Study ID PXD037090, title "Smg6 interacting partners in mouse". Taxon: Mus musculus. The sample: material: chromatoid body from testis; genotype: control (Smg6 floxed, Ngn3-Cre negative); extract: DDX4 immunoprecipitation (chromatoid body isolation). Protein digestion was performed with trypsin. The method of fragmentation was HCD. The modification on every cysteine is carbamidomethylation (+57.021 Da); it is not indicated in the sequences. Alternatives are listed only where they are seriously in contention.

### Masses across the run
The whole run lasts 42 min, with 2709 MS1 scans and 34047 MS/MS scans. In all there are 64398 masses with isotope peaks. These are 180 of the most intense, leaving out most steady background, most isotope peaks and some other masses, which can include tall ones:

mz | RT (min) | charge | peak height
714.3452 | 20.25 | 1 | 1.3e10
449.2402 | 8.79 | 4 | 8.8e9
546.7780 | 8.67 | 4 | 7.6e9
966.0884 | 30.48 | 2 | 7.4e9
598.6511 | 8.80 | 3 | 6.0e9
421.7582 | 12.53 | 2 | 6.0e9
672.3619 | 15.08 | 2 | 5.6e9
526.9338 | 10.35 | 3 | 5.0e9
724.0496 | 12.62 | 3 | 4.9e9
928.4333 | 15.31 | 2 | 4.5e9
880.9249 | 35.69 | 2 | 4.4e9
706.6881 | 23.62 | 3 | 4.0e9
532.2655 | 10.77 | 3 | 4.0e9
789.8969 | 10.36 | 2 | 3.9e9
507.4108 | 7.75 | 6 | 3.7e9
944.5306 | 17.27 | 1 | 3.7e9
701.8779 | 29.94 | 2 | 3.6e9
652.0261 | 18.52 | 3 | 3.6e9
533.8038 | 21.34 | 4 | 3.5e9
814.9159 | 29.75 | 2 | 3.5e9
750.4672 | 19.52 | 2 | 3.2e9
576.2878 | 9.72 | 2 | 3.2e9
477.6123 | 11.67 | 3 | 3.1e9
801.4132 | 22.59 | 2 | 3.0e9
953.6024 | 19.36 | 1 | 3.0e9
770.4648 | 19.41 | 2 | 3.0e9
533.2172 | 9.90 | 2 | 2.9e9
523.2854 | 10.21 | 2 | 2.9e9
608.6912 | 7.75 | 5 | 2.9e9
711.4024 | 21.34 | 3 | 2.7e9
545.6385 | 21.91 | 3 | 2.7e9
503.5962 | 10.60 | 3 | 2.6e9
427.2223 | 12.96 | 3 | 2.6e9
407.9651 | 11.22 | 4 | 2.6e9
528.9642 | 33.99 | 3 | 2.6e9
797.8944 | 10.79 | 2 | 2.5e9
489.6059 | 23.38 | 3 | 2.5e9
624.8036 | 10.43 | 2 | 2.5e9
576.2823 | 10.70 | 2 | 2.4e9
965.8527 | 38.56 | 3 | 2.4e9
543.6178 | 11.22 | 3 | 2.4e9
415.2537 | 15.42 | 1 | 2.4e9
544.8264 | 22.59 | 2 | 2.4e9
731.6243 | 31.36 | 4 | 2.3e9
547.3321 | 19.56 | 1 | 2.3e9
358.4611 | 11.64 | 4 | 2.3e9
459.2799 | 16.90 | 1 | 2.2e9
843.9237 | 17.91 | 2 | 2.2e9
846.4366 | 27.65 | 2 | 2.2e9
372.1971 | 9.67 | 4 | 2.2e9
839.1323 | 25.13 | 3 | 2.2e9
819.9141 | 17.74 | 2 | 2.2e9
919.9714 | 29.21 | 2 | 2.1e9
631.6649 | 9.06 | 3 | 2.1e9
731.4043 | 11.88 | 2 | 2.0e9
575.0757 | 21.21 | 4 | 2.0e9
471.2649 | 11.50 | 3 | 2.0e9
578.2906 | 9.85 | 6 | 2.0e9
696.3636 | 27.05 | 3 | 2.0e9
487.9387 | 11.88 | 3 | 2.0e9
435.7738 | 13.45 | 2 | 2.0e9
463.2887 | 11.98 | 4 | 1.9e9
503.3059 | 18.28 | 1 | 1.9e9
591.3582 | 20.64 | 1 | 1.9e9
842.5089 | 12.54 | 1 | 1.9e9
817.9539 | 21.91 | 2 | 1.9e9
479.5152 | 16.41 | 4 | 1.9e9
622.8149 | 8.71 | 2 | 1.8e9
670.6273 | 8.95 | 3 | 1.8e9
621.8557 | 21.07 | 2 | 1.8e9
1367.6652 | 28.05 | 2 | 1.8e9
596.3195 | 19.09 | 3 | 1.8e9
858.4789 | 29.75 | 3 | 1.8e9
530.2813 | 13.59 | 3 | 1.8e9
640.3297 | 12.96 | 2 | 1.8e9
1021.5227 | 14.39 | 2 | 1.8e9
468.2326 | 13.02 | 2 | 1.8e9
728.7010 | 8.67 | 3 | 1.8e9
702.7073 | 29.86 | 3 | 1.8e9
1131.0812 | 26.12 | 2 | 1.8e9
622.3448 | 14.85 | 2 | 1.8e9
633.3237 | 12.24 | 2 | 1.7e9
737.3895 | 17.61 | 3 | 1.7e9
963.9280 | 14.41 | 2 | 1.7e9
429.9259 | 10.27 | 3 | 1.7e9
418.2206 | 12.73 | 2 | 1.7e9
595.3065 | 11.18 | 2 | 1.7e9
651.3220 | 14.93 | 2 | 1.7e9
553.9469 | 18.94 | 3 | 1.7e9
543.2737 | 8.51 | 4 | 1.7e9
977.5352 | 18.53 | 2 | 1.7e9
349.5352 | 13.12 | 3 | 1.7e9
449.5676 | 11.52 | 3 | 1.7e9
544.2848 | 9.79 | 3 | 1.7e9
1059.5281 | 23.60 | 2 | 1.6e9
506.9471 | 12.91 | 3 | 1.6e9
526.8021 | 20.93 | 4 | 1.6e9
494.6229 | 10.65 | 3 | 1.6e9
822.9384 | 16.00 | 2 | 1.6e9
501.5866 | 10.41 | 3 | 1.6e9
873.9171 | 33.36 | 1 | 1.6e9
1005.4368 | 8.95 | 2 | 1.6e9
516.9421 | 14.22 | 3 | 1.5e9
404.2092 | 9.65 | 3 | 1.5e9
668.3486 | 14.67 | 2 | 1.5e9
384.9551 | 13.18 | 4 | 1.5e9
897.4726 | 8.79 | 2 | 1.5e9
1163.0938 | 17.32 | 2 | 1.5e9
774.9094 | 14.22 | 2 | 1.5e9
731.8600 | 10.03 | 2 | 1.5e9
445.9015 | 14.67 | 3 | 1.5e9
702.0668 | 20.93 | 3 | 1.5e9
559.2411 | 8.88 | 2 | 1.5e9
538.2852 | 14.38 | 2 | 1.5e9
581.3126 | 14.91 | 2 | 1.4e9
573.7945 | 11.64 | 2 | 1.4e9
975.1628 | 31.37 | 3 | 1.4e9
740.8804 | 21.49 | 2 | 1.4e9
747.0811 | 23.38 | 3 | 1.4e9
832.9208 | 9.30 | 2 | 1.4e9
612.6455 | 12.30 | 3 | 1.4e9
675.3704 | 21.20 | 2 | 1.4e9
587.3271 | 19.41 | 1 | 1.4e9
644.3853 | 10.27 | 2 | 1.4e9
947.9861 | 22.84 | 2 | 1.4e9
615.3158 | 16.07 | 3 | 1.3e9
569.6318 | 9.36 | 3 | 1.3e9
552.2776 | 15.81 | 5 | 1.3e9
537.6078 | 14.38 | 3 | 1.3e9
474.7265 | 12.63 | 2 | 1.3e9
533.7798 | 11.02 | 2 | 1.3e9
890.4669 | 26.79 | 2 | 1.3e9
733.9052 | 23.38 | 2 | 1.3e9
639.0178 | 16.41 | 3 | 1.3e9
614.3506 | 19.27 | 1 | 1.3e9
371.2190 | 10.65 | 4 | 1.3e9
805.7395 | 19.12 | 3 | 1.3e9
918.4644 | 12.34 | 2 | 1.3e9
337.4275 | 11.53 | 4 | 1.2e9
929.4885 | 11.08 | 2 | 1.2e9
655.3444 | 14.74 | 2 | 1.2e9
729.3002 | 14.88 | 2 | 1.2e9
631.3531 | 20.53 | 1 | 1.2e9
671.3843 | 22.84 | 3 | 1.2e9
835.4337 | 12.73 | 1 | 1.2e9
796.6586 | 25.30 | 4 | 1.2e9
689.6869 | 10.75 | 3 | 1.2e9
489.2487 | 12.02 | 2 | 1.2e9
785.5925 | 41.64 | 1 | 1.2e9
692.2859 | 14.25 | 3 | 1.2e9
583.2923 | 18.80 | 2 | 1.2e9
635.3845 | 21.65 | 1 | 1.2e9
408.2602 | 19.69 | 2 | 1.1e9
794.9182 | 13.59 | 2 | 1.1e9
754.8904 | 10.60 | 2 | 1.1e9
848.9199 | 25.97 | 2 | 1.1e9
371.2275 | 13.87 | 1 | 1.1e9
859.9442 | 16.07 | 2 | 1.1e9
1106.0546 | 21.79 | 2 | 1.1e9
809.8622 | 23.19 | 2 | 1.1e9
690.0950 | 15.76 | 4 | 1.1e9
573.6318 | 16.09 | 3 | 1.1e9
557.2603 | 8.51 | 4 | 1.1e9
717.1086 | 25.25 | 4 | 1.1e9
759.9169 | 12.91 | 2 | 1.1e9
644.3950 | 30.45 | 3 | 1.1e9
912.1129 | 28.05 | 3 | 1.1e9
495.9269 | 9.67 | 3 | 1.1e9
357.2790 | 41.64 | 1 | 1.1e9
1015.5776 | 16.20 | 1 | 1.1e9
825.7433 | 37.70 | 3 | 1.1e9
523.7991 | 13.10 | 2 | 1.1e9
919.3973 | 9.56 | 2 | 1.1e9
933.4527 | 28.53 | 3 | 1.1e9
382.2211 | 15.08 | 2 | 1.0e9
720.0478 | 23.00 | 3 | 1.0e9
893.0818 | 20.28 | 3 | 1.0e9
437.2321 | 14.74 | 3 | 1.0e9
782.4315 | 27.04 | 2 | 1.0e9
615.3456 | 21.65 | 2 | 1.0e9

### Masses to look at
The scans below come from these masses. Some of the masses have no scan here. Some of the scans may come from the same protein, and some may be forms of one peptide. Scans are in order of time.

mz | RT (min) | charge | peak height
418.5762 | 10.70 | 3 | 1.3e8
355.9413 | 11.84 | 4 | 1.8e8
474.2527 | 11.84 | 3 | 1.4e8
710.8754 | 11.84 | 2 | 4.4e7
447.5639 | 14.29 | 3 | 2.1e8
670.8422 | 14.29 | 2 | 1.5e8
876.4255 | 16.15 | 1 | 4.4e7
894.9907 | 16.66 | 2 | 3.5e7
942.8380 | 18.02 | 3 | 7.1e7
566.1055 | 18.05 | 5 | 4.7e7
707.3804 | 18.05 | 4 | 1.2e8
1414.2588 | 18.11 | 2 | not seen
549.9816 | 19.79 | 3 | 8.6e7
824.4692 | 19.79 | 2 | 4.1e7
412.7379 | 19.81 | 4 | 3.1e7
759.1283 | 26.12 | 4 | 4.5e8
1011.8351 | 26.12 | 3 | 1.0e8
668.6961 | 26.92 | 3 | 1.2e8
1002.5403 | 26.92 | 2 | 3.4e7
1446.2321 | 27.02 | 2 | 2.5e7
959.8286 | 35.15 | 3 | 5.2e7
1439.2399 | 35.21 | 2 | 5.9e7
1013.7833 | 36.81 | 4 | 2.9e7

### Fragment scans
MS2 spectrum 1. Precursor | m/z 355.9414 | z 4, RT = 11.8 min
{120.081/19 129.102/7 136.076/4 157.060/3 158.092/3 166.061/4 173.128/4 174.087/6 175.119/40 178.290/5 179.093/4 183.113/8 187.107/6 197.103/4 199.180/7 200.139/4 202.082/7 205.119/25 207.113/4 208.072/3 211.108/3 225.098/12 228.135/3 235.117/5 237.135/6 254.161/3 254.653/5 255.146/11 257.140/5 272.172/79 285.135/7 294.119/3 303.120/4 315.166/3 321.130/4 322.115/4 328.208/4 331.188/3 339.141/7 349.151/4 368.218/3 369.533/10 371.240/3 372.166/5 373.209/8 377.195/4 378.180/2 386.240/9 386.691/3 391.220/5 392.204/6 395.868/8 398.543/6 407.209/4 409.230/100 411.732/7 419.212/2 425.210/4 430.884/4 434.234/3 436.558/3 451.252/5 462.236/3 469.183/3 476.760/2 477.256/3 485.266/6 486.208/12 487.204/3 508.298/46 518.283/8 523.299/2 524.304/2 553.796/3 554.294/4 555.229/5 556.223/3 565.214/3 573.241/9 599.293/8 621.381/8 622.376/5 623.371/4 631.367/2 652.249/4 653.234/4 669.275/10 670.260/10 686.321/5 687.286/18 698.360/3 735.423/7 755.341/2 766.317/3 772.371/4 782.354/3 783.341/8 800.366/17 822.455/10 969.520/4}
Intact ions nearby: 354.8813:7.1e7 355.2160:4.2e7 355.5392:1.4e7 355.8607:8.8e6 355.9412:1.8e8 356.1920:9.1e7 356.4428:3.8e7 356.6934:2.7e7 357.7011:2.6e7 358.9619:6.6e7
Candidate peptides:
* LNSHFSNLVHPR (99%)
Protein: ATP-dependent RNA helicase DDX25 (Ddx25, Q9QY15)
Identified fragments: 120.081 is immonium F | 158.092 is y1-NH3 | 174.087 is int. NS-CO | 175.119 is y1 | 197.103 is int. SH-CO | 200.139 is a2 | 202.082 is int. NS | 205.119 is y3++ | 211.108 is b2-NH3 | 225.098 is int. SH | 228.135 is b2 | 235.117 is int. HP | 237.135 is int. VH | 254.161 is y2-H2O | 254.653 is y4++ | 255.146 is y2-NH3 | 257.140 is int. HF-CO | 272.172 is y2 | 285.135 is int. HF | 315.166 is b3 | 321.130 is int. NSH-H2O | 339.141 is int. NSH | 349.151 is int. FSN | 368.218 is y6++ | 369.533 is y9+++ | 372.166 is int. SHF | 391.220 is y3-H2O | 392.204 is y3-NH3 | 398.543 is y10+++ | 409.230 is y3 | 411.732 is y7++ | 436.558 is y11+++ | 462.236 is int. FSNL | 485.266 is y8++ | 486.208 is int. NSHF | 508.298 is y4 | 553.796 is y9++ | 554.294 is y9++ 13C | 599.293 is b5 | 621.381 is y5 | 686.321 is b6 | 735.423 is y6 | 772.371 is a7 | 782.354 is b7-H2O | 783.341 is b7-NH3 | 800.366 is b7 | 822.455 is y7 | 969.520 is y8

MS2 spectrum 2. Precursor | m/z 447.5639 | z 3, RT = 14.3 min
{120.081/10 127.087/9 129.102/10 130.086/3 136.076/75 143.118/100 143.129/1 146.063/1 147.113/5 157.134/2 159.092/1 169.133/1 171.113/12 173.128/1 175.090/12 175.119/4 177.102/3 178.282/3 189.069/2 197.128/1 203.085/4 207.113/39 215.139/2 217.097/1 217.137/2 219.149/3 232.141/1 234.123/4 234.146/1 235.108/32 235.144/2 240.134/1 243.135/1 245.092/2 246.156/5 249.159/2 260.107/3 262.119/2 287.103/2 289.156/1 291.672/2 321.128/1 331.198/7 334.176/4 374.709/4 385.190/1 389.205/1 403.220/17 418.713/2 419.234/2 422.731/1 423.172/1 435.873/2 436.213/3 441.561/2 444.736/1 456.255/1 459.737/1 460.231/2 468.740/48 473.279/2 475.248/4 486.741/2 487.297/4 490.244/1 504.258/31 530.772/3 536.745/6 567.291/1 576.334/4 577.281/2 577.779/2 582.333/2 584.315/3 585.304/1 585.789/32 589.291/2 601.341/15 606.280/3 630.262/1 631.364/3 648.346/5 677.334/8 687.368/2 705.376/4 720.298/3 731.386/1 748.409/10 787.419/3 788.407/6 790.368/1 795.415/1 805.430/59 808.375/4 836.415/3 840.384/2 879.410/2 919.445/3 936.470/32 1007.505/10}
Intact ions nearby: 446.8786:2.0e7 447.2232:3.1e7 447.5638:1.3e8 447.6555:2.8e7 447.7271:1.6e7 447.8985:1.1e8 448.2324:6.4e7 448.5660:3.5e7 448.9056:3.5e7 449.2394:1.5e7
Candidate peptides:
* GIYAMGFNRPSK (99%)
Protein: ATP-dependent RNA helicase DDX25 (Ddx25, Q9QY15)
Identified fragments: 120.081 is immonium F | 129.102 is y1-H2O | 130.086 is y1-NH3 | 136.076 is immonium Y | 143.118 is a2 | 147.113 is y1 | 171.113 is b2 | 175.090 is int. AM-CO | 189.069 is int. MG | 203.085 is int. AM | 207.113 is int. YA-CO | 234.123 is int. FN-CO | 234.146 is y2 | 235.108 is int. YA | 260.107 is int. AMG | 262.119 is int. FN | 331.198 is y3 | 334.176 is b3 | 374.709 is y6++ | 403.220 is y7++ | 423.172 is int. YAMG | 441.561 is p-H2O+++ | 459.737 is y8-H2O++ | 468.740 is y8++ | 487.297 is y4 | 504.258 is y9++ | 577.281 is y10-NH3++ | 577.779 is y10-NH3++ 13C | 584.315 is y5-NH3 | 585.789 is y10++ | 601.341 is y5 | 731.386 is y6-NH3 | 748.409 is y6 | 787.419 is y7-H2O | 788.407 is y7-NH3 | 805.430 is y7 | 919.445 is y8-NH3 | 936.470 is y8 | 1007.505 is y9

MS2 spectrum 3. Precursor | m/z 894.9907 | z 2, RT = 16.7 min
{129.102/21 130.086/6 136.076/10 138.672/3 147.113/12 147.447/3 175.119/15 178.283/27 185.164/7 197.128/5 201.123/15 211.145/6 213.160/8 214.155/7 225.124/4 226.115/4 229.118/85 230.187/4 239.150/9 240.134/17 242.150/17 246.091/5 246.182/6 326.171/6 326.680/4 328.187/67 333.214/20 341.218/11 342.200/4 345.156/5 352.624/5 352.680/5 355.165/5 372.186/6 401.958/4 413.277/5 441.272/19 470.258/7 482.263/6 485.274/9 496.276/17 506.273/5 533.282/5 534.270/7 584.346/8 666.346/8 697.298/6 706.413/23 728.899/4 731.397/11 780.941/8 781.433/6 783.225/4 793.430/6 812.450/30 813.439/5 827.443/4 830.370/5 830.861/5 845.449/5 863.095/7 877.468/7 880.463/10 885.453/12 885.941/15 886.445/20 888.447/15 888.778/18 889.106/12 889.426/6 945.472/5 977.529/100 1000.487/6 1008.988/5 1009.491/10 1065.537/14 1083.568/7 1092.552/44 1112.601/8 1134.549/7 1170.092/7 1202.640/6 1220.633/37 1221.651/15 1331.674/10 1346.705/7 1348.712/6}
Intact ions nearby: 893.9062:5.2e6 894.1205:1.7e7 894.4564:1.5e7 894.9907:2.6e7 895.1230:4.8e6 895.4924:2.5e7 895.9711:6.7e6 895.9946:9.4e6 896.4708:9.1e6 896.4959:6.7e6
Candidate peptides:
* VEVLQKDPSSPLYSVK (99%)
Protein: ATP-dependent RNA helicase DDX25 (Ddx25, Q9QY15)
Identified fragments: 129.102 is y1-H2O | 130.086 is y1-NH3 | 136.076 is immonium Y | 147.113 is y1 | 185.164 is int. VL-CO | 201.123 is a2 | 211.145 is int. PL | 213.160 is int. VL | 214.155 is int. LQ-CO | 229.118 is b2 | 242.150 is int. LQ | 246.182 is y2 | 328.187 is b3 | 333.214 is y3 | 341.218 is int. VLQ | 342.200 is int. EVL | 372.186 is int. QKD | 413.277 is a4 | 441.272 is b4 | 470.258 is int. EVLQ | 482.263 is int. PSSPL | 485.274 is int. LQKD | 496.276 is y4 | 533.282 is b10-H2O++ | 666.346 is y12-NH3++ | 706.413 is y6 | 731.397 is y13++ | 780.941 is y14++ | 812.450 is b7 | 845.449 is y15++ | 977.529 is y9 | 1083.568 is b10 | 1092.552 is y10 | 1202.640 is y11-H2O | 1331.674 is y12-NH3 | 1348.712 is y12

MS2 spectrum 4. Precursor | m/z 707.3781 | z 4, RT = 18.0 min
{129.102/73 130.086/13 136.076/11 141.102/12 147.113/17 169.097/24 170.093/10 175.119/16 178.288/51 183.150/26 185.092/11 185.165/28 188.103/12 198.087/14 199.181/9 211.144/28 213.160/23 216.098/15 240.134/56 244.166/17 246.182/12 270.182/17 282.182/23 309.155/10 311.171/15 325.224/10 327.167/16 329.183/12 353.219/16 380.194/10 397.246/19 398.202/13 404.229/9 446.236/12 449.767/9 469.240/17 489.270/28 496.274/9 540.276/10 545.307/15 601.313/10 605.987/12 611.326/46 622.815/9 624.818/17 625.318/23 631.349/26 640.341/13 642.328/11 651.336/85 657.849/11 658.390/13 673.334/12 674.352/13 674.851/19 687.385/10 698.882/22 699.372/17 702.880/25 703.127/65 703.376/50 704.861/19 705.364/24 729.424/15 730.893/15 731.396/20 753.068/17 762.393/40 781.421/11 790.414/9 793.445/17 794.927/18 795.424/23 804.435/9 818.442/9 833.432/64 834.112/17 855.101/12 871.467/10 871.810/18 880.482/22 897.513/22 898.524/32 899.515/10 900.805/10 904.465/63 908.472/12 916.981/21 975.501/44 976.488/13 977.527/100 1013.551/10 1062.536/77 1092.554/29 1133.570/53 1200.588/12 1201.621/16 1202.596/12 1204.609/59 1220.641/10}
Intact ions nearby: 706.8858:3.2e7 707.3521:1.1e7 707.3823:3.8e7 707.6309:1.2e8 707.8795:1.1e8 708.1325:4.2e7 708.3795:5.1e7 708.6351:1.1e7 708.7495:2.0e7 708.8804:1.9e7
Compared with scan 3, the neutral mass is about 1037.52 Da heavier. The peaks in common include scan 3's y1, y2, y4, y9, y10 and y13++.
Candidate peptides:
* QSLIESSHRVEVLQKDPSSPLYSVK (99%)
Protein: ATP-dependent RNA helicase DDX25 (Ddx25, Q9QY15)
Identified fragments: 129.102 is y1-H2O | 130.086 is y1-NH3 | 136.076 is immonium Y | 147.113 is y1 | 188.103 is a2 | 198.087 is b2-H2O | 216.098 is b2 | 246.182 is y2 | 311.171 is b3-H2O | 329.183 is b3 | 469.240 is int. QKDP | 489.270 is y9++ | 496.274 is y4 | 624.818 is b11-H2O++ | 625.318 is b11-NH3++ | 640.341 is b6-H2O | 674.352 is b12-H2O++ | 674.851 is y12++ | 702.880 is p-H2O++++ | 703.127 is p-NH3++++ | 703.376 is p-NH3++++ 13C | 730.893 is b13-H2O++ | 731.396 is y13++ | 793.445 is y7 | 794.927 is b14-H2O++ | 795.424 is b14-NH3++ | 833.432 is y22+++ | 880.482 is y8 | 916.981 is b16-NH3++ | 977.527 is y9 | 1092.554 is y10 | 1220.641 is y11

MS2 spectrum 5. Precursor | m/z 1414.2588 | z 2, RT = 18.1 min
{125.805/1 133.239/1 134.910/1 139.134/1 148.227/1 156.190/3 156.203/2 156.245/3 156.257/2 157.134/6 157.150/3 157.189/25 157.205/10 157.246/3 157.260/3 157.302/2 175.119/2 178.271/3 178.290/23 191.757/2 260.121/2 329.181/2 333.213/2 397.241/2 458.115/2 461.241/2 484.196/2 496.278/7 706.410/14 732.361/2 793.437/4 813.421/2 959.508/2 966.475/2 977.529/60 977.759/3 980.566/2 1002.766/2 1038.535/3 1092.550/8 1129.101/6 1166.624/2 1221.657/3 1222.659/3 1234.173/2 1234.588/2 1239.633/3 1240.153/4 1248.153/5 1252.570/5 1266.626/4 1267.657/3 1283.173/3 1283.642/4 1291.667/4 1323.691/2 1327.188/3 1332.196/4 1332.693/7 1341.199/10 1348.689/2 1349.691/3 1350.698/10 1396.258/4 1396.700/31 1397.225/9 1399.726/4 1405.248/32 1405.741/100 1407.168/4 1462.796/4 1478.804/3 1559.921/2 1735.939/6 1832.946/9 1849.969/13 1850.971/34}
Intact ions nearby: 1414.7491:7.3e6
Against scan 4, the neutral mass is about 1.02 Da heavier. Recurring here: scan 4's b3, y4, y7, y9 and y10.
Candidate peptides:
* QSLIESSHRVEVLQ[Deamidated]KDPSSPLYSVK (90%)
Protein: ATP-dependent RNA helicase DDX25 (Ddx25, Q9QY15)
Identified fragments: 329.181 is b3 | 333.213 is y3 | 461.241 is int. SPLY | 496.278 is y4 | 706.410 is y6 | 793.437 is y7 | 959.508 is y9-H2O | 977.529 is y9 | 1038.535 is b9 | 1092.550 is y10 | 1129.101 is y20++ | 1166.624 is b21++ | 1239.633 is b22-NH3++ | 1248.153 is b22++ | 1266.626 is b11 | 1291.667 is b23++ | 1332.196 is b24-H2O++ | 1332.693 is y12-NH3 | 1341.199 is b24++ | 1348.689 is b12-NH3 | 1349.691 is y12 | 1405.248 is p-H2O++ | 1405.741 is p-NH3++ | 1462.796 is y13 | 1478.804 is b13 | 1735.939 is b15 | 1832.946 is b16-H2O | 1850.971 is b16

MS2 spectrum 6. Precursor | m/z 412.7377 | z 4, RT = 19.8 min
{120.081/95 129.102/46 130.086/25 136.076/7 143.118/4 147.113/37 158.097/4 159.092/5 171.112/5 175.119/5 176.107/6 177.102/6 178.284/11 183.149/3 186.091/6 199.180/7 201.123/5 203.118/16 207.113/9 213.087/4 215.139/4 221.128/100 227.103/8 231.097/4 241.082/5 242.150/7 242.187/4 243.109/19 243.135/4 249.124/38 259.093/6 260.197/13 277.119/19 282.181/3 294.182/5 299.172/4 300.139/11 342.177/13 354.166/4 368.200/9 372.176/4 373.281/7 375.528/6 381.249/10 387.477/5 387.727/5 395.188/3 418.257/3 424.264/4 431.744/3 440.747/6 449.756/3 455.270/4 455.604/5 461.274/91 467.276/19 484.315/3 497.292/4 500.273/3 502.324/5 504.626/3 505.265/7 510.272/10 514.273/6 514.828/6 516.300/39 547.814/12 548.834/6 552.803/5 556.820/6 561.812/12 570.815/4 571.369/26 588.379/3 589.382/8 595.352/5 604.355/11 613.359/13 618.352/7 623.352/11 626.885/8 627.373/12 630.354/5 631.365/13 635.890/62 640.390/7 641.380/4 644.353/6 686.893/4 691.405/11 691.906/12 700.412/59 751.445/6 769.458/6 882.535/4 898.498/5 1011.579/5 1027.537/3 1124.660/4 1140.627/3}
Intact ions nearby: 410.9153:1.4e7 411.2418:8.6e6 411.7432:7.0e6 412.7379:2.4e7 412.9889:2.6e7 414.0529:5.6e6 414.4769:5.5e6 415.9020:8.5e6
Candidate peptides:
* TFEELRLKEELLK (99%)
Protein: ATP-dependent RNA helicase DDX25 (Ddx25, Q9QY15)
Identified fragments: 120.081 is immonium F | 129.102 is y1-H2O | 130.086 is y1-NH3 | 147.113 is y1 | 215.139 is int. EL-CO | 221.128 is a2 | 231.097 is int. EE-CO | 241.082 is int. EE-H2O | 242.187 is y2-H2O | 243.135 is int. EL | 249.124 is b2 | 259.093 is int. EE | 260.197 is y2 | 277.119 is int. FE | 354.166 is int. EEL-H2O | 372.176 is int. EEL | 373.281 is y3 | 381.249 is y9+++ | 387.477 is y12++++ | 387.727 is y12++++ 13C | 424.264 is y10+++ | 467.276 is y11+++ | 484.315 is y4-H2O | 500.273 is int. LKEE | 502.324 is y4 | 514.828 is y8++ | 516.300 is y12+++ | 571.369 is y9++ | 613.359 is y5-H2O | 626.885 is y10-H2O++ | 627.373 is y10-NH3++ | 631.365 is y5 | 635.890 is y10++ | 691.405 is y11-H2O++ | 691.906 is y11-H2O++ 13C | 700.412 is y11++

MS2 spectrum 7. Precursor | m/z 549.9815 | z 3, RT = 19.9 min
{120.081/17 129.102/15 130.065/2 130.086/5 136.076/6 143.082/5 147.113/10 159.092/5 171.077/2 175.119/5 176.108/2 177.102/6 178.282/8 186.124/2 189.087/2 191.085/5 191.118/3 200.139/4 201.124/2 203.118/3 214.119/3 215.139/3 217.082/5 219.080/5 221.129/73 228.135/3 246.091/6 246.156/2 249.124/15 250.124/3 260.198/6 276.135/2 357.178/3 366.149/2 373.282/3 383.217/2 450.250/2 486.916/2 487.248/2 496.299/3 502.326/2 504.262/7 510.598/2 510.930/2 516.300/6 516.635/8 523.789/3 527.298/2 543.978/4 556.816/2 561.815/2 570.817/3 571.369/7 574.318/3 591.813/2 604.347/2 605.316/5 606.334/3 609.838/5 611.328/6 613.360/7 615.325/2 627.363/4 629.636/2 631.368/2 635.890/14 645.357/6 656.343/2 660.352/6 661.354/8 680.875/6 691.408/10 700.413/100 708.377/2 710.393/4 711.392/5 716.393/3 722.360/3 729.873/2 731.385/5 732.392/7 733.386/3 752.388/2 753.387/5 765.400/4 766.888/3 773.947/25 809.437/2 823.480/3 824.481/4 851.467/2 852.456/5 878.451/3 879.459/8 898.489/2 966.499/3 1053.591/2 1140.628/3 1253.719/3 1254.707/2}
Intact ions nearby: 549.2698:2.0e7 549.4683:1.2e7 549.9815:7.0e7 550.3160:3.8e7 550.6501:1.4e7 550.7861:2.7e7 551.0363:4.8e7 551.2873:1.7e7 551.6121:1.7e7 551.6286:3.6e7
Same neutral mass as scan 6, at another charge and at about the same time. Recurring here: that scan's y2, y3, y4, y5, y9++, y10++, y11++ and y12+++.
Candidate peptides:
* TFEELRLKEELLK (99%)
Protein: ATP-dependent RNA helicase DDX25 (Ddx25, Q9QY15)
Identified fragments: 120.081 is immonium F | 129.102 is y1-H2O | 130.086 is y1-NH3 | 147.113 is y1 | 221.129 is a2 | 249.124 is b2 | 260.198 is y2 | 373.282 is y3 | 502.326 is y4 | 516.300 is y12+++ | 516.635 is y12+++ 13C | 543.978 is p-H2O+++ | 571.369 is y9++ | 613.360 is y5-H2O | 631.368 is y5 | 635.890 is y10++ | 691.408 is y11-H2O++ | 700.413 is y11++ | 773.947 is y12++

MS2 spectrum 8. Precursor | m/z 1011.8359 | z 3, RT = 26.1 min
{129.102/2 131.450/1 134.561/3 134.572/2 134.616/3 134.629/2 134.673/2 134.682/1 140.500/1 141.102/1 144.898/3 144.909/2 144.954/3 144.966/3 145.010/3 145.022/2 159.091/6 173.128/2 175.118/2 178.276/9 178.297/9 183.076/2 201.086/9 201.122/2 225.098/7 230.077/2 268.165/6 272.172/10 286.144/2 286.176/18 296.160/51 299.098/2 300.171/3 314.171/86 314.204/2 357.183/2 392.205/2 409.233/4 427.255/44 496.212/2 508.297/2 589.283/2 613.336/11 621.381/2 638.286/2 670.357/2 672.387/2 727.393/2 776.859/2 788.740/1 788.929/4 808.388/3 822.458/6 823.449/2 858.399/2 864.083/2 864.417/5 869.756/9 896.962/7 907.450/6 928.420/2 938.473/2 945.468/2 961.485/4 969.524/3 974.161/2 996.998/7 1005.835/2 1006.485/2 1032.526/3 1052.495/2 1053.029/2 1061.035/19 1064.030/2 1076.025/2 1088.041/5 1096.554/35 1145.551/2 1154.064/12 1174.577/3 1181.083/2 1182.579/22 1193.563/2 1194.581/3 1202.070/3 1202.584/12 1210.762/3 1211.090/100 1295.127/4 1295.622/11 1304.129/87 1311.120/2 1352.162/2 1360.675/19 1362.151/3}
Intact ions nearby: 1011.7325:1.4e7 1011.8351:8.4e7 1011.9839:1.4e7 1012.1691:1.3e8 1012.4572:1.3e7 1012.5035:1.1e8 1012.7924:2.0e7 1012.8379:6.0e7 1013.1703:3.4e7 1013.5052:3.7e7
Relative to scan 1, the neutral mass is about 1612.75 Da heavier. The peaks in common include that scan's y1, y2, y3, y4, y5, y7 and y8. Moved by the same mass, divided by the ion's charge: that scan's y4++ to 1061.035 (y19++ here), y11+++ to 974.161 (y27+++ here).
Candidate peptides:
* [Acetyl]-ASLLWGGDAGAAESERLNSHFSNLVHPR (99%)
Protein: ATP-dependent RNA helicase DDX25 (Ddx25, Q9QY15)
Identified fragments: 159.091 is immonium W | 173.128 is int. SL-CO | 175.118 is y1 | 183.076 is b2-H2O | 201.086 is b2 | 201.122 is int. SL | 225.098 is int. SH | 230.077 is int. GGD | 272.172 is y2 | 286.176 is a3 | 296.160 is b3-H2O | 300.171 is int. LW | 314.171 is b3 | 392.205 is y3-NH3 | 409.233 is y3 | 427.255 is b4 | 508.297 is y4 | 613.336 is b5 | 621.381 is y5 | 670.357 is b6 | 788.929 is y13++ | 822.458 is y7 | 896.962 is y15++ | 907.450 is y25+++ | 961.485 is y16++ | 969.524 is y8 | 974.161 is y27+++ | 996.998 is y17++ | 1005.835 is p-H2O+++ | 1032.526 is y18++ | 1061.035 is y19++ | 1088.041 is y20-NH3++ | 1096.554 is y20++ | 1145.551 is y21-NH3++ | 1154.064 is y21++ | 1182.579 is y22++ | 1202.070 is y23-H2O++ | 1202.584 is y23-NH3++ | 1211.090 is y23++ | 1295.127 is y24-H2O++ | 1295.622 is y24-NH3++ | 1304.129 is y24++ | 1352.162 is y25-NH3++ | 1360.675 is y25++

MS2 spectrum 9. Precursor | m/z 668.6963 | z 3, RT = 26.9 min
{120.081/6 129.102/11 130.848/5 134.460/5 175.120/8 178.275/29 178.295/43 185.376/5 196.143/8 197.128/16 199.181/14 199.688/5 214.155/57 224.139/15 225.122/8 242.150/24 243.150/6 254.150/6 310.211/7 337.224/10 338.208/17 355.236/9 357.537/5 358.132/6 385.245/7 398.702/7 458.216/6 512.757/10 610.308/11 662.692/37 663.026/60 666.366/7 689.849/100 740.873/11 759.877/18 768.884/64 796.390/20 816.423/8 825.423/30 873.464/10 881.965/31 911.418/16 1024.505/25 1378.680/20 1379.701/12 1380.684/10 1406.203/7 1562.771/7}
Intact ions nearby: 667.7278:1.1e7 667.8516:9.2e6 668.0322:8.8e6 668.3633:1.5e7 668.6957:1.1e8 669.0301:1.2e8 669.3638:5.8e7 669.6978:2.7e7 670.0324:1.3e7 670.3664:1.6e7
Candidate peptides:
* QIIIGTPGTVLDWCFKR (99%)
Protein: ATP-dependent RNA helicase DDX25 (Ddx25, Q9QY15)
Identified fragments: 120.081 is immonium F | 175.120 is y1 | 214.155 is a2 | 224.139 is b2-H2O | 225.122 is b2-NH3 | 242.150 is b2 | 337.224 is b3-H2O | 338.208 is b3-NH3 | 355.236 is b3 | 385.245 is int. IIGT | 398.702 is y5++ | 512.757 is y7++ | 610.308 is y4 | 662.692 is p-H2O+++ | 663.026 is p-NH3+++ | 689.849 is y11++ | 759.877 is y13-H2O++ | 768.884 is y13++ | 796.390 is y5 | 816.423 is y14-H2O++ | 825.423 is y14++ | 873.464 is y15-NH3++ | 881.965 is y15++ | 911.418 is y6 | 1024.505 is y7 | 1378.680 is y11

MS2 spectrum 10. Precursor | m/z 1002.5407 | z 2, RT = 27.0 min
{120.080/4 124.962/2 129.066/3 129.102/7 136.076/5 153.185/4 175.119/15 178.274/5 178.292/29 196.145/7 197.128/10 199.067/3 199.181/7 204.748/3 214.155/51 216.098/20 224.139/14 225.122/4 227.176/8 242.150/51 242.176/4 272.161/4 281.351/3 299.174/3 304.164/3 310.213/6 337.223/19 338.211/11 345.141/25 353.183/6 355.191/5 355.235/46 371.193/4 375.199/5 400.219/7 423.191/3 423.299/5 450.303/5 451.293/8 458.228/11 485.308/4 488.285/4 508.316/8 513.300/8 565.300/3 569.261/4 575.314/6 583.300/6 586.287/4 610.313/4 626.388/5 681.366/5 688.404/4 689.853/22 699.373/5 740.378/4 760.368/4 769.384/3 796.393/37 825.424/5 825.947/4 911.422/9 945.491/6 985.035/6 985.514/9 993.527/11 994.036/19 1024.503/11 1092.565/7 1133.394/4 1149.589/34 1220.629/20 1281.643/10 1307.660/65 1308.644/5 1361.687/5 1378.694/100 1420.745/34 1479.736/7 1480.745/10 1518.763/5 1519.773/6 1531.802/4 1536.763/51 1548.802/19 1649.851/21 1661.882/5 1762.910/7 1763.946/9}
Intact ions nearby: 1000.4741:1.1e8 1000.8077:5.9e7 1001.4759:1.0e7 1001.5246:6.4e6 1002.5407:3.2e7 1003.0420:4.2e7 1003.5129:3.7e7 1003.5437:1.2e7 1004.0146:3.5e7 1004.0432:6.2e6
Same neutral mass as scan 9, in a different charge state and at about the same time. The peaks in common include that scan's y1, y4, y5, y6, y7, y11, y11++ and y14++.
Candidate peptides:
* QIIIGTPGTVLDWCFKR (99%)
Protein: ATP-dependent RNA helicase DDX25 (Ddx25, Q9QY15)
Identified fragments: 120.080 is immonium F | 175.119 is y1 | 199.181 is int. II-CO | 214.155 is a2 | 224.139 is b2-H2O | 225.122 is b2-NH3 | 227.176 is int. II | 242.150 is b2 | 272.161 is int. IGT | 337.223 is b3-H2O | 338.211 is b3-NH3 | 355.235 is b3 | 450.303 is b4-H2O | 451.293 is b4-NH3 | 508.316 is b5-NH3 | 610.313 is y4 | 626.388 is b6 | 689.853 is y11++ | 740.378 is y12++ | 760.368 is y13-NH3++ | 796.393 is y5 | 825.424 is y14++ | 911.422 is y6 | 993.527 is p-H2O++ | 994.036 is p-NH3++ | 1024.503 is y7 | 1281.643 is y10 | 1378.694 is y11 | 1479.736 is y12 | 1480.745 is y12 13C | 1518.763 is y13-H2O | 1519.773 is y13-H2O 13C | 1536.763 is y13 | 1649.851 is y14
Probable second peptide in the scan: SQELQISAGFQELSLAER/2 at m/z 1003.51, with 216.098 is b2 | 304.164 is y2 | 345.141 is b3 | 375.199 is y3 | 458.228 is b4 | 488.285 is y4 | 575.314 is y5 | 586.287 is b5 | 688.404 is y6 | 699.373 is b6 | 1092.565 is y9 | 1149.589 is y10 | 1220.629 is y11 | 1307.660 is y12 | 1420.745 is y13 | 1548.802 is y14 | 1661.882 is y15

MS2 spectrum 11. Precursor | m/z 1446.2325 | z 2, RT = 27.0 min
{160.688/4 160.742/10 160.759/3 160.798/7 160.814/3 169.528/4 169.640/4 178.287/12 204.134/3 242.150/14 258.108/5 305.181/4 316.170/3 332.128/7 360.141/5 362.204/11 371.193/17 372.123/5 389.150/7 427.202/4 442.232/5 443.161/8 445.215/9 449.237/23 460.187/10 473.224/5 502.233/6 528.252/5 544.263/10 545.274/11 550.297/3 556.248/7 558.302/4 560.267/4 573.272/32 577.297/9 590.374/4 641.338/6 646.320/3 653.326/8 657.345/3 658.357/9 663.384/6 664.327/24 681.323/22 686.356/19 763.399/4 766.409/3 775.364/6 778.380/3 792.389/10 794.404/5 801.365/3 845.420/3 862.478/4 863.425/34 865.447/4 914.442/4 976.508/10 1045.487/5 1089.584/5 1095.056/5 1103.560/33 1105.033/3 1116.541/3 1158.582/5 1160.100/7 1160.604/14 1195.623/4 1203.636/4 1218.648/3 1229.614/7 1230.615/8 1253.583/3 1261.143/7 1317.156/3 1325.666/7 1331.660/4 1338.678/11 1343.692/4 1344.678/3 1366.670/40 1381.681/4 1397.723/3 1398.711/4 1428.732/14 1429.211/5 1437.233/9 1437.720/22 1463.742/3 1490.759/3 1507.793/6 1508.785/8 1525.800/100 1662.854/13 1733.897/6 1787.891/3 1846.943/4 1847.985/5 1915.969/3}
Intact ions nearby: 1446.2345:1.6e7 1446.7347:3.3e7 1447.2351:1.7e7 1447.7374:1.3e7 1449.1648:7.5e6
Candidate peptides:
* IQEMALPMMLAHPPQNLIAQSQSGTGK (99%)
Protein: ATP-dependent RNA helicase DDX25 (Ddx25, Q9QY15)
Identified fragments: 204.134 is y2 | 242.150 is b2 | 258.108 is int. QE | 305.181 is y3 | 316.170 is int. MAL | 332.128 is int. EMA | 360.141 is int. PMM | 362.204 is y4 | 371.193 is b3 | 389.150 is int. QEM | 445.215 is int. EMAL | 449.237 is y5 | 460.187 is int. QEMA | 473.224 is int. LPMM | 502.233 is b4 | 544.263 is int. PMMLA | 545.274 is a5 | 550.297 is int. PPQNL | 556.248 is b5-NH3 | 560.267 is y6-NH3 | 573.272 is b5 | 577.297 is y6 | 646.320 is y7-H2O | 657.345 is y13-H2O++ | 658.357 is a6 | 663.384 is int. PPQNLI | 664.327 is y7 | 681.323 is int. PMMLAH | 686.356 is b6 | 763.399 is y15++ | 775.364 is y8-NH3 | 792.389 is y8 | 845.420 is y9-H2O | 863.425 is y9 | 914.442 is b8 | 976.508 is y10 | 1045.487 is b9 | 1089.584 is y11 | 1095.056 is y21-NH3++ | 1103.560 is y21++ | 1158.582 is b10 | 1160.100 is y22++ | 1160.604 is y22++ 13C | 1195.623 is y23++ | 1203.636 is y12 | 1229.614 is b11 | 1230.615 is b11 13C | 1261.143 is y24++ | 1317.156 is y25-NH3++ | 1325.666 is y25++ | 1338.678 is a12 | 1344.678 is b25++ | 1366.670 is b12 | 1428.732 is y14 | 1437.233 is p-H2O++ | 1437.720 is p-NH3++ | 1507.793 is y15-H2O | 1508.785 is y15-NH3 | 1525.800 is y15 | 1662.854 is y16 | 1733.897 is y17 | 1915.969 is b17

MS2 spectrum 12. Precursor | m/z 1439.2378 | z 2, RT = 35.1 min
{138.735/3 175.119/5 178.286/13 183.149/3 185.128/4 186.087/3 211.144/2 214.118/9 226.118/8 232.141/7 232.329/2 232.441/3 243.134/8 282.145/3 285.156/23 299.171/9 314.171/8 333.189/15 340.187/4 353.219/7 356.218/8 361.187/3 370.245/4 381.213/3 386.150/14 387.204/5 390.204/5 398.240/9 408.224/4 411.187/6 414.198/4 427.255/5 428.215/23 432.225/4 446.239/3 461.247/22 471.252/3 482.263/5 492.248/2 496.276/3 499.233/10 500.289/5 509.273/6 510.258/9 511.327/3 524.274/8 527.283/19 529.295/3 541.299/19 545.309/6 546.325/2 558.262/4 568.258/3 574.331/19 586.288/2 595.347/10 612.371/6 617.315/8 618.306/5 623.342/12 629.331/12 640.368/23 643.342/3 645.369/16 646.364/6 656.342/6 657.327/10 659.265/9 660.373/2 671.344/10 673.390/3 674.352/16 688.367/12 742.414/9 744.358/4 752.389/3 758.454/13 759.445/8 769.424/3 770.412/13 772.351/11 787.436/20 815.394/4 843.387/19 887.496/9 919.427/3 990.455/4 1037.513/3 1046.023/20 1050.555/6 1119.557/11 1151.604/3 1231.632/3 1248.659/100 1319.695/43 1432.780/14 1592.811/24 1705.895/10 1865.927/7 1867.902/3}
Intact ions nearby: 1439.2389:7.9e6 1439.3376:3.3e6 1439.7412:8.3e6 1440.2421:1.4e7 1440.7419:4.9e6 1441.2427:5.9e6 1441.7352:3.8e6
Candidate peptides:
* VNALELFPQCLCLAPTYELALQTGR (98%)
Protein: ATP-dependent RNA helicase DDX25 (Ddx25, Q9QY15)
Identified fragments: 175.119 is y1 | 185.128 is int. AL | 186.087 is int. NA | 214.118 is b2 | 226.118 is int. PQ | 232.141 is y2 | 243.134 is int. LE | 285.156 is b3 | 299.171 is int. NAL | 314.171 is int. ALE | 333.189 is y3 | 356.218 is int. LEL | 370.245 is a4 | 381.213 is b4-NH3 | 386.150 is int. PQC | 387.204 is int. LCL | 390.204 is int. ELF | 398.240 is b4 | 427.255 is int. ALEL | 428.215 is int. NALE | 461.247 is y4 | 499.233 is int. PQCL | 509.273 is b5-H2O | 510.258 is b5-NH3 | 527.283 is b5 | 574.331 is y5 | 612.371 is a6 | 623.342 is b6-NH3 | 640.368 is b6 | 645.369 is y6 | 659.265 is int. PQCLC | 758.454 is y7 | 759.445 is a7 | 769.424 is b7-H2O | 770.412 is b7-NH3 | 772.351 is int. PQCLCL | 787.436 is b7 | 887.496 is y8 | 1037.513 is y18-NH3++ | 1046.023 is y18++ | 1050.555 is y9 | 1119.557 is y19++ | 1151.604 is y10 | 1231.632 is y11-NH3 | 1248.659 is y11 | 1319.695 is y12 | 1432.780 is y13 | 1592.811 is y14 | 1705.895 is y15 | 1865.927 is y16

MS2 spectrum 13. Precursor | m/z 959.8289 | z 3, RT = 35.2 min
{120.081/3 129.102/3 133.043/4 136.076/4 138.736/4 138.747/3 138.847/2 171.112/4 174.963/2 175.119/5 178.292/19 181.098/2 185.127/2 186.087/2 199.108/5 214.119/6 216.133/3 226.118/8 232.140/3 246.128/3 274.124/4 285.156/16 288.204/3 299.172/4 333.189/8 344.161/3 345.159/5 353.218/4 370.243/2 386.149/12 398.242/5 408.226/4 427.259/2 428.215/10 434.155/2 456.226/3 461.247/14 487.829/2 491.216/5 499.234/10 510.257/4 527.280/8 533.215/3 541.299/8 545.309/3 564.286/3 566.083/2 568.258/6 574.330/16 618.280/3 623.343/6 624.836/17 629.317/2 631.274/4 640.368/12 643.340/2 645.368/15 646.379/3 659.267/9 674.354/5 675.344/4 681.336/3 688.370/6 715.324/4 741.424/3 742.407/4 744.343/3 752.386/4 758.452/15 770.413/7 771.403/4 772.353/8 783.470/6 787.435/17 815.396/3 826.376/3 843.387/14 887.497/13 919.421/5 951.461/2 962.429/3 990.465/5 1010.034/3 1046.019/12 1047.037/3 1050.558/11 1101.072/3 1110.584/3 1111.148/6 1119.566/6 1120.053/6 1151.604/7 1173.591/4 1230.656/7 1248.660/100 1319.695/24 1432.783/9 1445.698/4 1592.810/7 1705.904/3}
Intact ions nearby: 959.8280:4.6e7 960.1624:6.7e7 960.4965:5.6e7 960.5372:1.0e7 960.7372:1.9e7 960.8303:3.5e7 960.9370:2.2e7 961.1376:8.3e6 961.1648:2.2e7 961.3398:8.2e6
Same neutral mass as scan 12, in a different charge state and at about the same time. Recurring here: that scan's y10, y11, y12, y13, y14, y15, y18++ and y19++.
Candidate peptides:
* VNALELFPQCLCLAPTYELALQTGR (99%)
Protein: ATP-dependent RNA helicase DDX25 (Ddx25, Q9QY15)
Identified fragments: 120.081 is immonium F | 133.043 is immonium C(cam) | 136.076 is immonium Y | 171.112 is int. PT-CO | 175.119 is y1 | 181.098 is int. PT-H2O | 185.127 is int. AL | 186.087 is int. NA | 199.108 is int. PT | 214.119 is b2 | 226.118 is int. PQ | 232.140 is y2 | 246.128 is int. CL-CO | 274.124 is int. CL | 285.156 is b3 | 299.172 is int. NAL | 333.189 is y3 | 345.159 is int. CLA | 370.243 is a4 | 386.149 is int. PQC | 398.242 is b4 | 427.259 is int. ALEL | 428.215 is int. NALE | 434.155 is int. CLC | 461.247 is y4 | 491.216 is int. PTYE | 499.234 is int. PQCL | 510.257 is b5-NH3 | 527.280 is b5 | 533.215 is int. FPQC | 574.330 is y5 | 623.343 is b6-NH3 | 624.836 is y11++ | 640.368 is b6 | 645.368 is y6 | 659.267 is int. PQCLC | 741.424 is y7-NH3 | 758.452 is y7 | 770.413 is b7-NH3 | 772.353 is int. PQCLCL | 787.435 is b7 | 887.497 is y8 | 1046.019 is y18++ | 1050.558 is y9 | 1119.566 is y19++ | 1151.604 is y10 | 1230.656 is y11-H2O | 1248.660 is y11 | 1319.695 is y12 | 1432.783 is y13 | 1445.698 is b12 | 1592.810 is y14 | 1705.904 is y15

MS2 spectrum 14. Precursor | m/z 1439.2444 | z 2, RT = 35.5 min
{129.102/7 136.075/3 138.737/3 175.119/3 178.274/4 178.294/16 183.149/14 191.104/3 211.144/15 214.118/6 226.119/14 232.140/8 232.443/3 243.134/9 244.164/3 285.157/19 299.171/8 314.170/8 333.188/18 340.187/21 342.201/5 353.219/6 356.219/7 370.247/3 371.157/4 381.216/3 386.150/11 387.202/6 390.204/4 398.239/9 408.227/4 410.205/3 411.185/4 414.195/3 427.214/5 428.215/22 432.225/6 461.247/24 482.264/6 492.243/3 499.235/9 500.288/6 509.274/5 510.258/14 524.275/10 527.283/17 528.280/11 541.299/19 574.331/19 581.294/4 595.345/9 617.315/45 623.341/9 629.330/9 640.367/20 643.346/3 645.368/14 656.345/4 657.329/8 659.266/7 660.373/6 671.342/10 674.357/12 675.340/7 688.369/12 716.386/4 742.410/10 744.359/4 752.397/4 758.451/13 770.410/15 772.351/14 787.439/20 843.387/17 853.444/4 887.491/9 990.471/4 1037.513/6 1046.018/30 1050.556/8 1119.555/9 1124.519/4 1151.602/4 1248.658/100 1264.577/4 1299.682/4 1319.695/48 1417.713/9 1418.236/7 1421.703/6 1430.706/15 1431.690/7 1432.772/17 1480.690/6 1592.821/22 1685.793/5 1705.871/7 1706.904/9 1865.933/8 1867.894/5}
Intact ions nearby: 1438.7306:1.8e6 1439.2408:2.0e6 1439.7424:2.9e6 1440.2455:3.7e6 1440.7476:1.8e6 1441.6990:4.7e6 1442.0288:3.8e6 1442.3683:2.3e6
The same neutral mass as scan 13, in a different charge state and at about the same time. Shared peaks include that scan's y9, y10, y11, y12, y13, y14, y18++ and y19++.
Candidate peptides:
* VNALELFPQCLCLAPTYELALQTGR (90%)
Protein: ATP-dependent RNA helicase DDX25 (Ddx25, Q9QY15)
Identified fragments: 136.075 is immonium Y | 175.119 is y1 | 214.118 is b2 | 226.119 is int. PQ | 232.140 is y2 | 243.134 is int. LE | 285.157 is b3 | 299.171 is int. NAL | 314.170 is int. ALE | 333.188 is y3 | 356.219 is int. LEL | 370.247 is a4 | 381.216 is b4-NH3 | 386.150 is int. PQC | 390.204 is int. ELF | 398.239 is b4 | 428.215 is int. NALE | 461.247 is y4 | 499.235 is int. PQCL | 509.274 is b5-H2O | 510.258 is b5-NH3 | 527.283 is b5 | 574.331 is y5 | 623.341 is b6-NH3 | 640.367 is b6 | 645.368 is y6 | 659.266 is int. PQCLC | 758.451 is y7 | 770.410 is b7-NH3 | 772.351 is int. PQCLCL | 787.439 is b7 | 853.444 is y15++ | 887.491 is y8 | 1037.513 is y18-NH3++ | 1046.018 is y18++ | 1050.556 is y9 | 1119.555 is y19++ | 1151.602 is y10 | 1248.658 is y11 | 1319.695 is y12 | 1430.706 is p-NH3++ | 1432.772 is y13 | 1592.821 is y14 | 1865.933 is y16

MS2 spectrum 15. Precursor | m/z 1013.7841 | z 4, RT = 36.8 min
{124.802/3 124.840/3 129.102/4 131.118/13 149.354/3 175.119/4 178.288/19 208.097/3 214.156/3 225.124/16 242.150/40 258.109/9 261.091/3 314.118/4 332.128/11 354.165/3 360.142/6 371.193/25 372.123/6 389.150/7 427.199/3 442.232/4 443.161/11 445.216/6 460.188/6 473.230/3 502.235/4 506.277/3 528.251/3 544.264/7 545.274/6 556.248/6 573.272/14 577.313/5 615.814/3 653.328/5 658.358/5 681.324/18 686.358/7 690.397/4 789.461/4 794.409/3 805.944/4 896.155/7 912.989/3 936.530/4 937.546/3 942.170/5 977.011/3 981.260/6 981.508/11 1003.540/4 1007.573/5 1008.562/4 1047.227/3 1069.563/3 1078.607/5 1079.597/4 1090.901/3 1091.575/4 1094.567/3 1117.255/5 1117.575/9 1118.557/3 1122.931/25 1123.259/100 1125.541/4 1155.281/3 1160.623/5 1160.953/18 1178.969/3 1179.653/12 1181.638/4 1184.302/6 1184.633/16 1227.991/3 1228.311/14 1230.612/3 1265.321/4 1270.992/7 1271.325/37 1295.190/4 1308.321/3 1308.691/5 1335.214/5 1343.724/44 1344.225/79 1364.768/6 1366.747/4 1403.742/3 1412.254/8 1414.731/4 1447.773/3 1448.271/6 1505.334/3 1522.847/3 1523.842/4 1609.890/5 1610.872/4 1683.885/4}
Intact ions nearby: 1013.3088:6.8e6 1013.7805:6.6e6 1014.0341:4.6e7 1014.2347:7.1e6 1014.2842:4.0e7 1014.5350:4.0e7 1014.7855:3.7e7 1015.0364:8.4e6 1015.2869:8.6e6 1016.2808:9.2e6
Relative to scan 11, this peptide measures about 1160.66 Da heavier. Shared peaks include that scan's b2, b3, b4, b5 and b6. Moved by the same mass, divided by the ion's charge: scan 11's y2 to 1364.768 (y13 here), y4 to 1522.847 (y15 here), y5 to 1609.890 (y16 here), y15++ to 1343.724 (y26++ here), y21++ to 1683.885 (y32++ here).
Candidate peptides:
* IQEMALPMMLAHPPQNLIAQSQSGTGKTAAFVLAMLSR (99%)
Protein: ATP-dependent RNA helicase DDX25 (Ddx25, Q9QY15)
Identified fragments: 175.119 is y1 | 214.156 is a2 | 225.124 is b2-NH3 | 242.150 is b2 | 314.118 is int. EMA-H2O | 332.128 is int. EMA | 354.165 is b3-NH3 | 360.142 is int. PMM | 371.193 is b3 | 389.150 is int. QEM | 445.216 is int. EMAL | 460.188 is int. QEMA | 473.230 is int. LPMM | 502.235 is b4 | 506.277 is y4 | 544.264 is int. PMMLA | 545.274 is a5 | 556.248 is b5-NH3 | 573.272 is b5 | 577.313 is y5 | 658.358 is a6 | 681.324 is int. PMMLAH | 686.358 is b6 | 690.397 is y6 | 789.461 is y7 | 896.155 is y26+++ | 912.989 is y18++ | 936.530 is y8 | 977.011 is y19++ | 1003.540 is y20-H2O++ | 1007.573 is y9 | 1078.607 is y10 | 1122.931 is y32+++ | 1160.623 is y33+++ | 1160.953 is y33+++ 13C | 1179.653 is y11 | 1184.302 is y34+++ | 1184.633 is y34+++ 13C | 1227.991 is y35+++ | 1270.992 is y36+++ | 1295.190 is y25++ | 1335.214 is y26-NH3++ | 1343.724 is y26++ | 1344.225 is y26++ 13C | 1364.768 is y13 | 1403.742 is y27-NH3++ | 1412.254 is y27++ | 1447.773 is y28++ | 1448.271 is y28++ 13C | 1522.847 is y15 | 1523.842 is y15 13C | 1609.890 is y16 | 1683.885 is y32++

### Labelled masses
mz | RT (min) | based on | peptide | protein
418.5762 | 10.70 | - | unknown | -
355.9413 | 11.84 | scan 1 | LNSHFSNLVHPR | Ddx25
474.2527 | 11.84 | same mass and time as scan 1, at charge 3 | LNSHFSNLVHPR | Ddx25
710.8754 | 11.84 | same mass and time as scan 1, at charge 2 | LNSHFSNLVHPR | Ddx25
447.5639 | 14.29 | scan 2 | GIYAMGFNRPSK | Ddx25
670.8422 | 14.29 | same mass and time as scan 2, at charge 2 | GIYAMGFNRPSK | Ddx25
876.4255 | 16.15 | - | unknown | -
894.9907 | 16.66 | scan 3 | VEVLQKDPSSPLYSVK | Ddx25
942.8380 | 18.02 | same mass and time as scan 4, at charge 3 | QSLIESSHRVEVLQKDPSSPLYSVK | Ddx25
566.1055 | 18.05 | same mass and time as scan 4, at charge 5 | QSLIESSHRVEVLQKDPSSPLYSVK | Ddx25
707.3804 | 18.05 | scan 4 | QSLIESSHRVEVLQKDPSSPLYSVK | Ddx25
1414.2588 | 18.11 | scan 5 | QSLIESSHRVEVLQ[Deamidated]KDPSSPLYSVK | Ddx25
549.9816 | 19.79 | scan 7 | TFEELRLKEELLK | Ddx25
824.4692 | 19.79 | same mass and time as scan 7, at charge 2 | TFEELRLKEELLK | Ddx25
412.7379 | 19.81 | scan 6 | TFEELRLKEELLK | Ddx25
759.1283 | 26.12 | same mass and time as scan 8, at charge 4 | [Acetyl]-ASLLWGGDAGAAESERLNSHFSNLVHPR | Ddx25
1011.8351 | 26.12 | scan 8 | [Acetyl]-ASLLWGGDAGAAESERLNSHFSNLVHPR | Ddx25
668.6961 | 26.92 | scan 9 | QIIIGTPGTVLDWCFKR | Ddx25
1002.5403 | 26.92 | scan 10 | QIIIGTPGTVLDWCFKR | Ddx25
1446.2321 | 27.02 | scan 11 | IQEMALPMMLAHPPQNLIAQSQSGTGK | Ddx25
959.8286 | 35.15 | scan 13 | VNALELFPQCLCLAPTYELALQTGR | Ddx25
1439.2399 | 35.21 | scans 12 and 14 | VNALELFPQCLCLAPTYELALQTGR | Ddx25
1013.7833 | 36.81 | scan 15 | IQEMALPMMLAHPPQNLIAQSQSGTGKTAAFVLAMLSR | Ddx25

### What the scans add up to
- Scans 1, 2, 3, 4, 5, 6, 7, 8, 9, 10, 11, 12, 13, 14 and 15: 10 peptides of ATP-dependent RNA helicase DDX25 (Ddx25, Q9QY15). These scans cover residues 2-29, 74-186 and 218-234 of its 484 residues.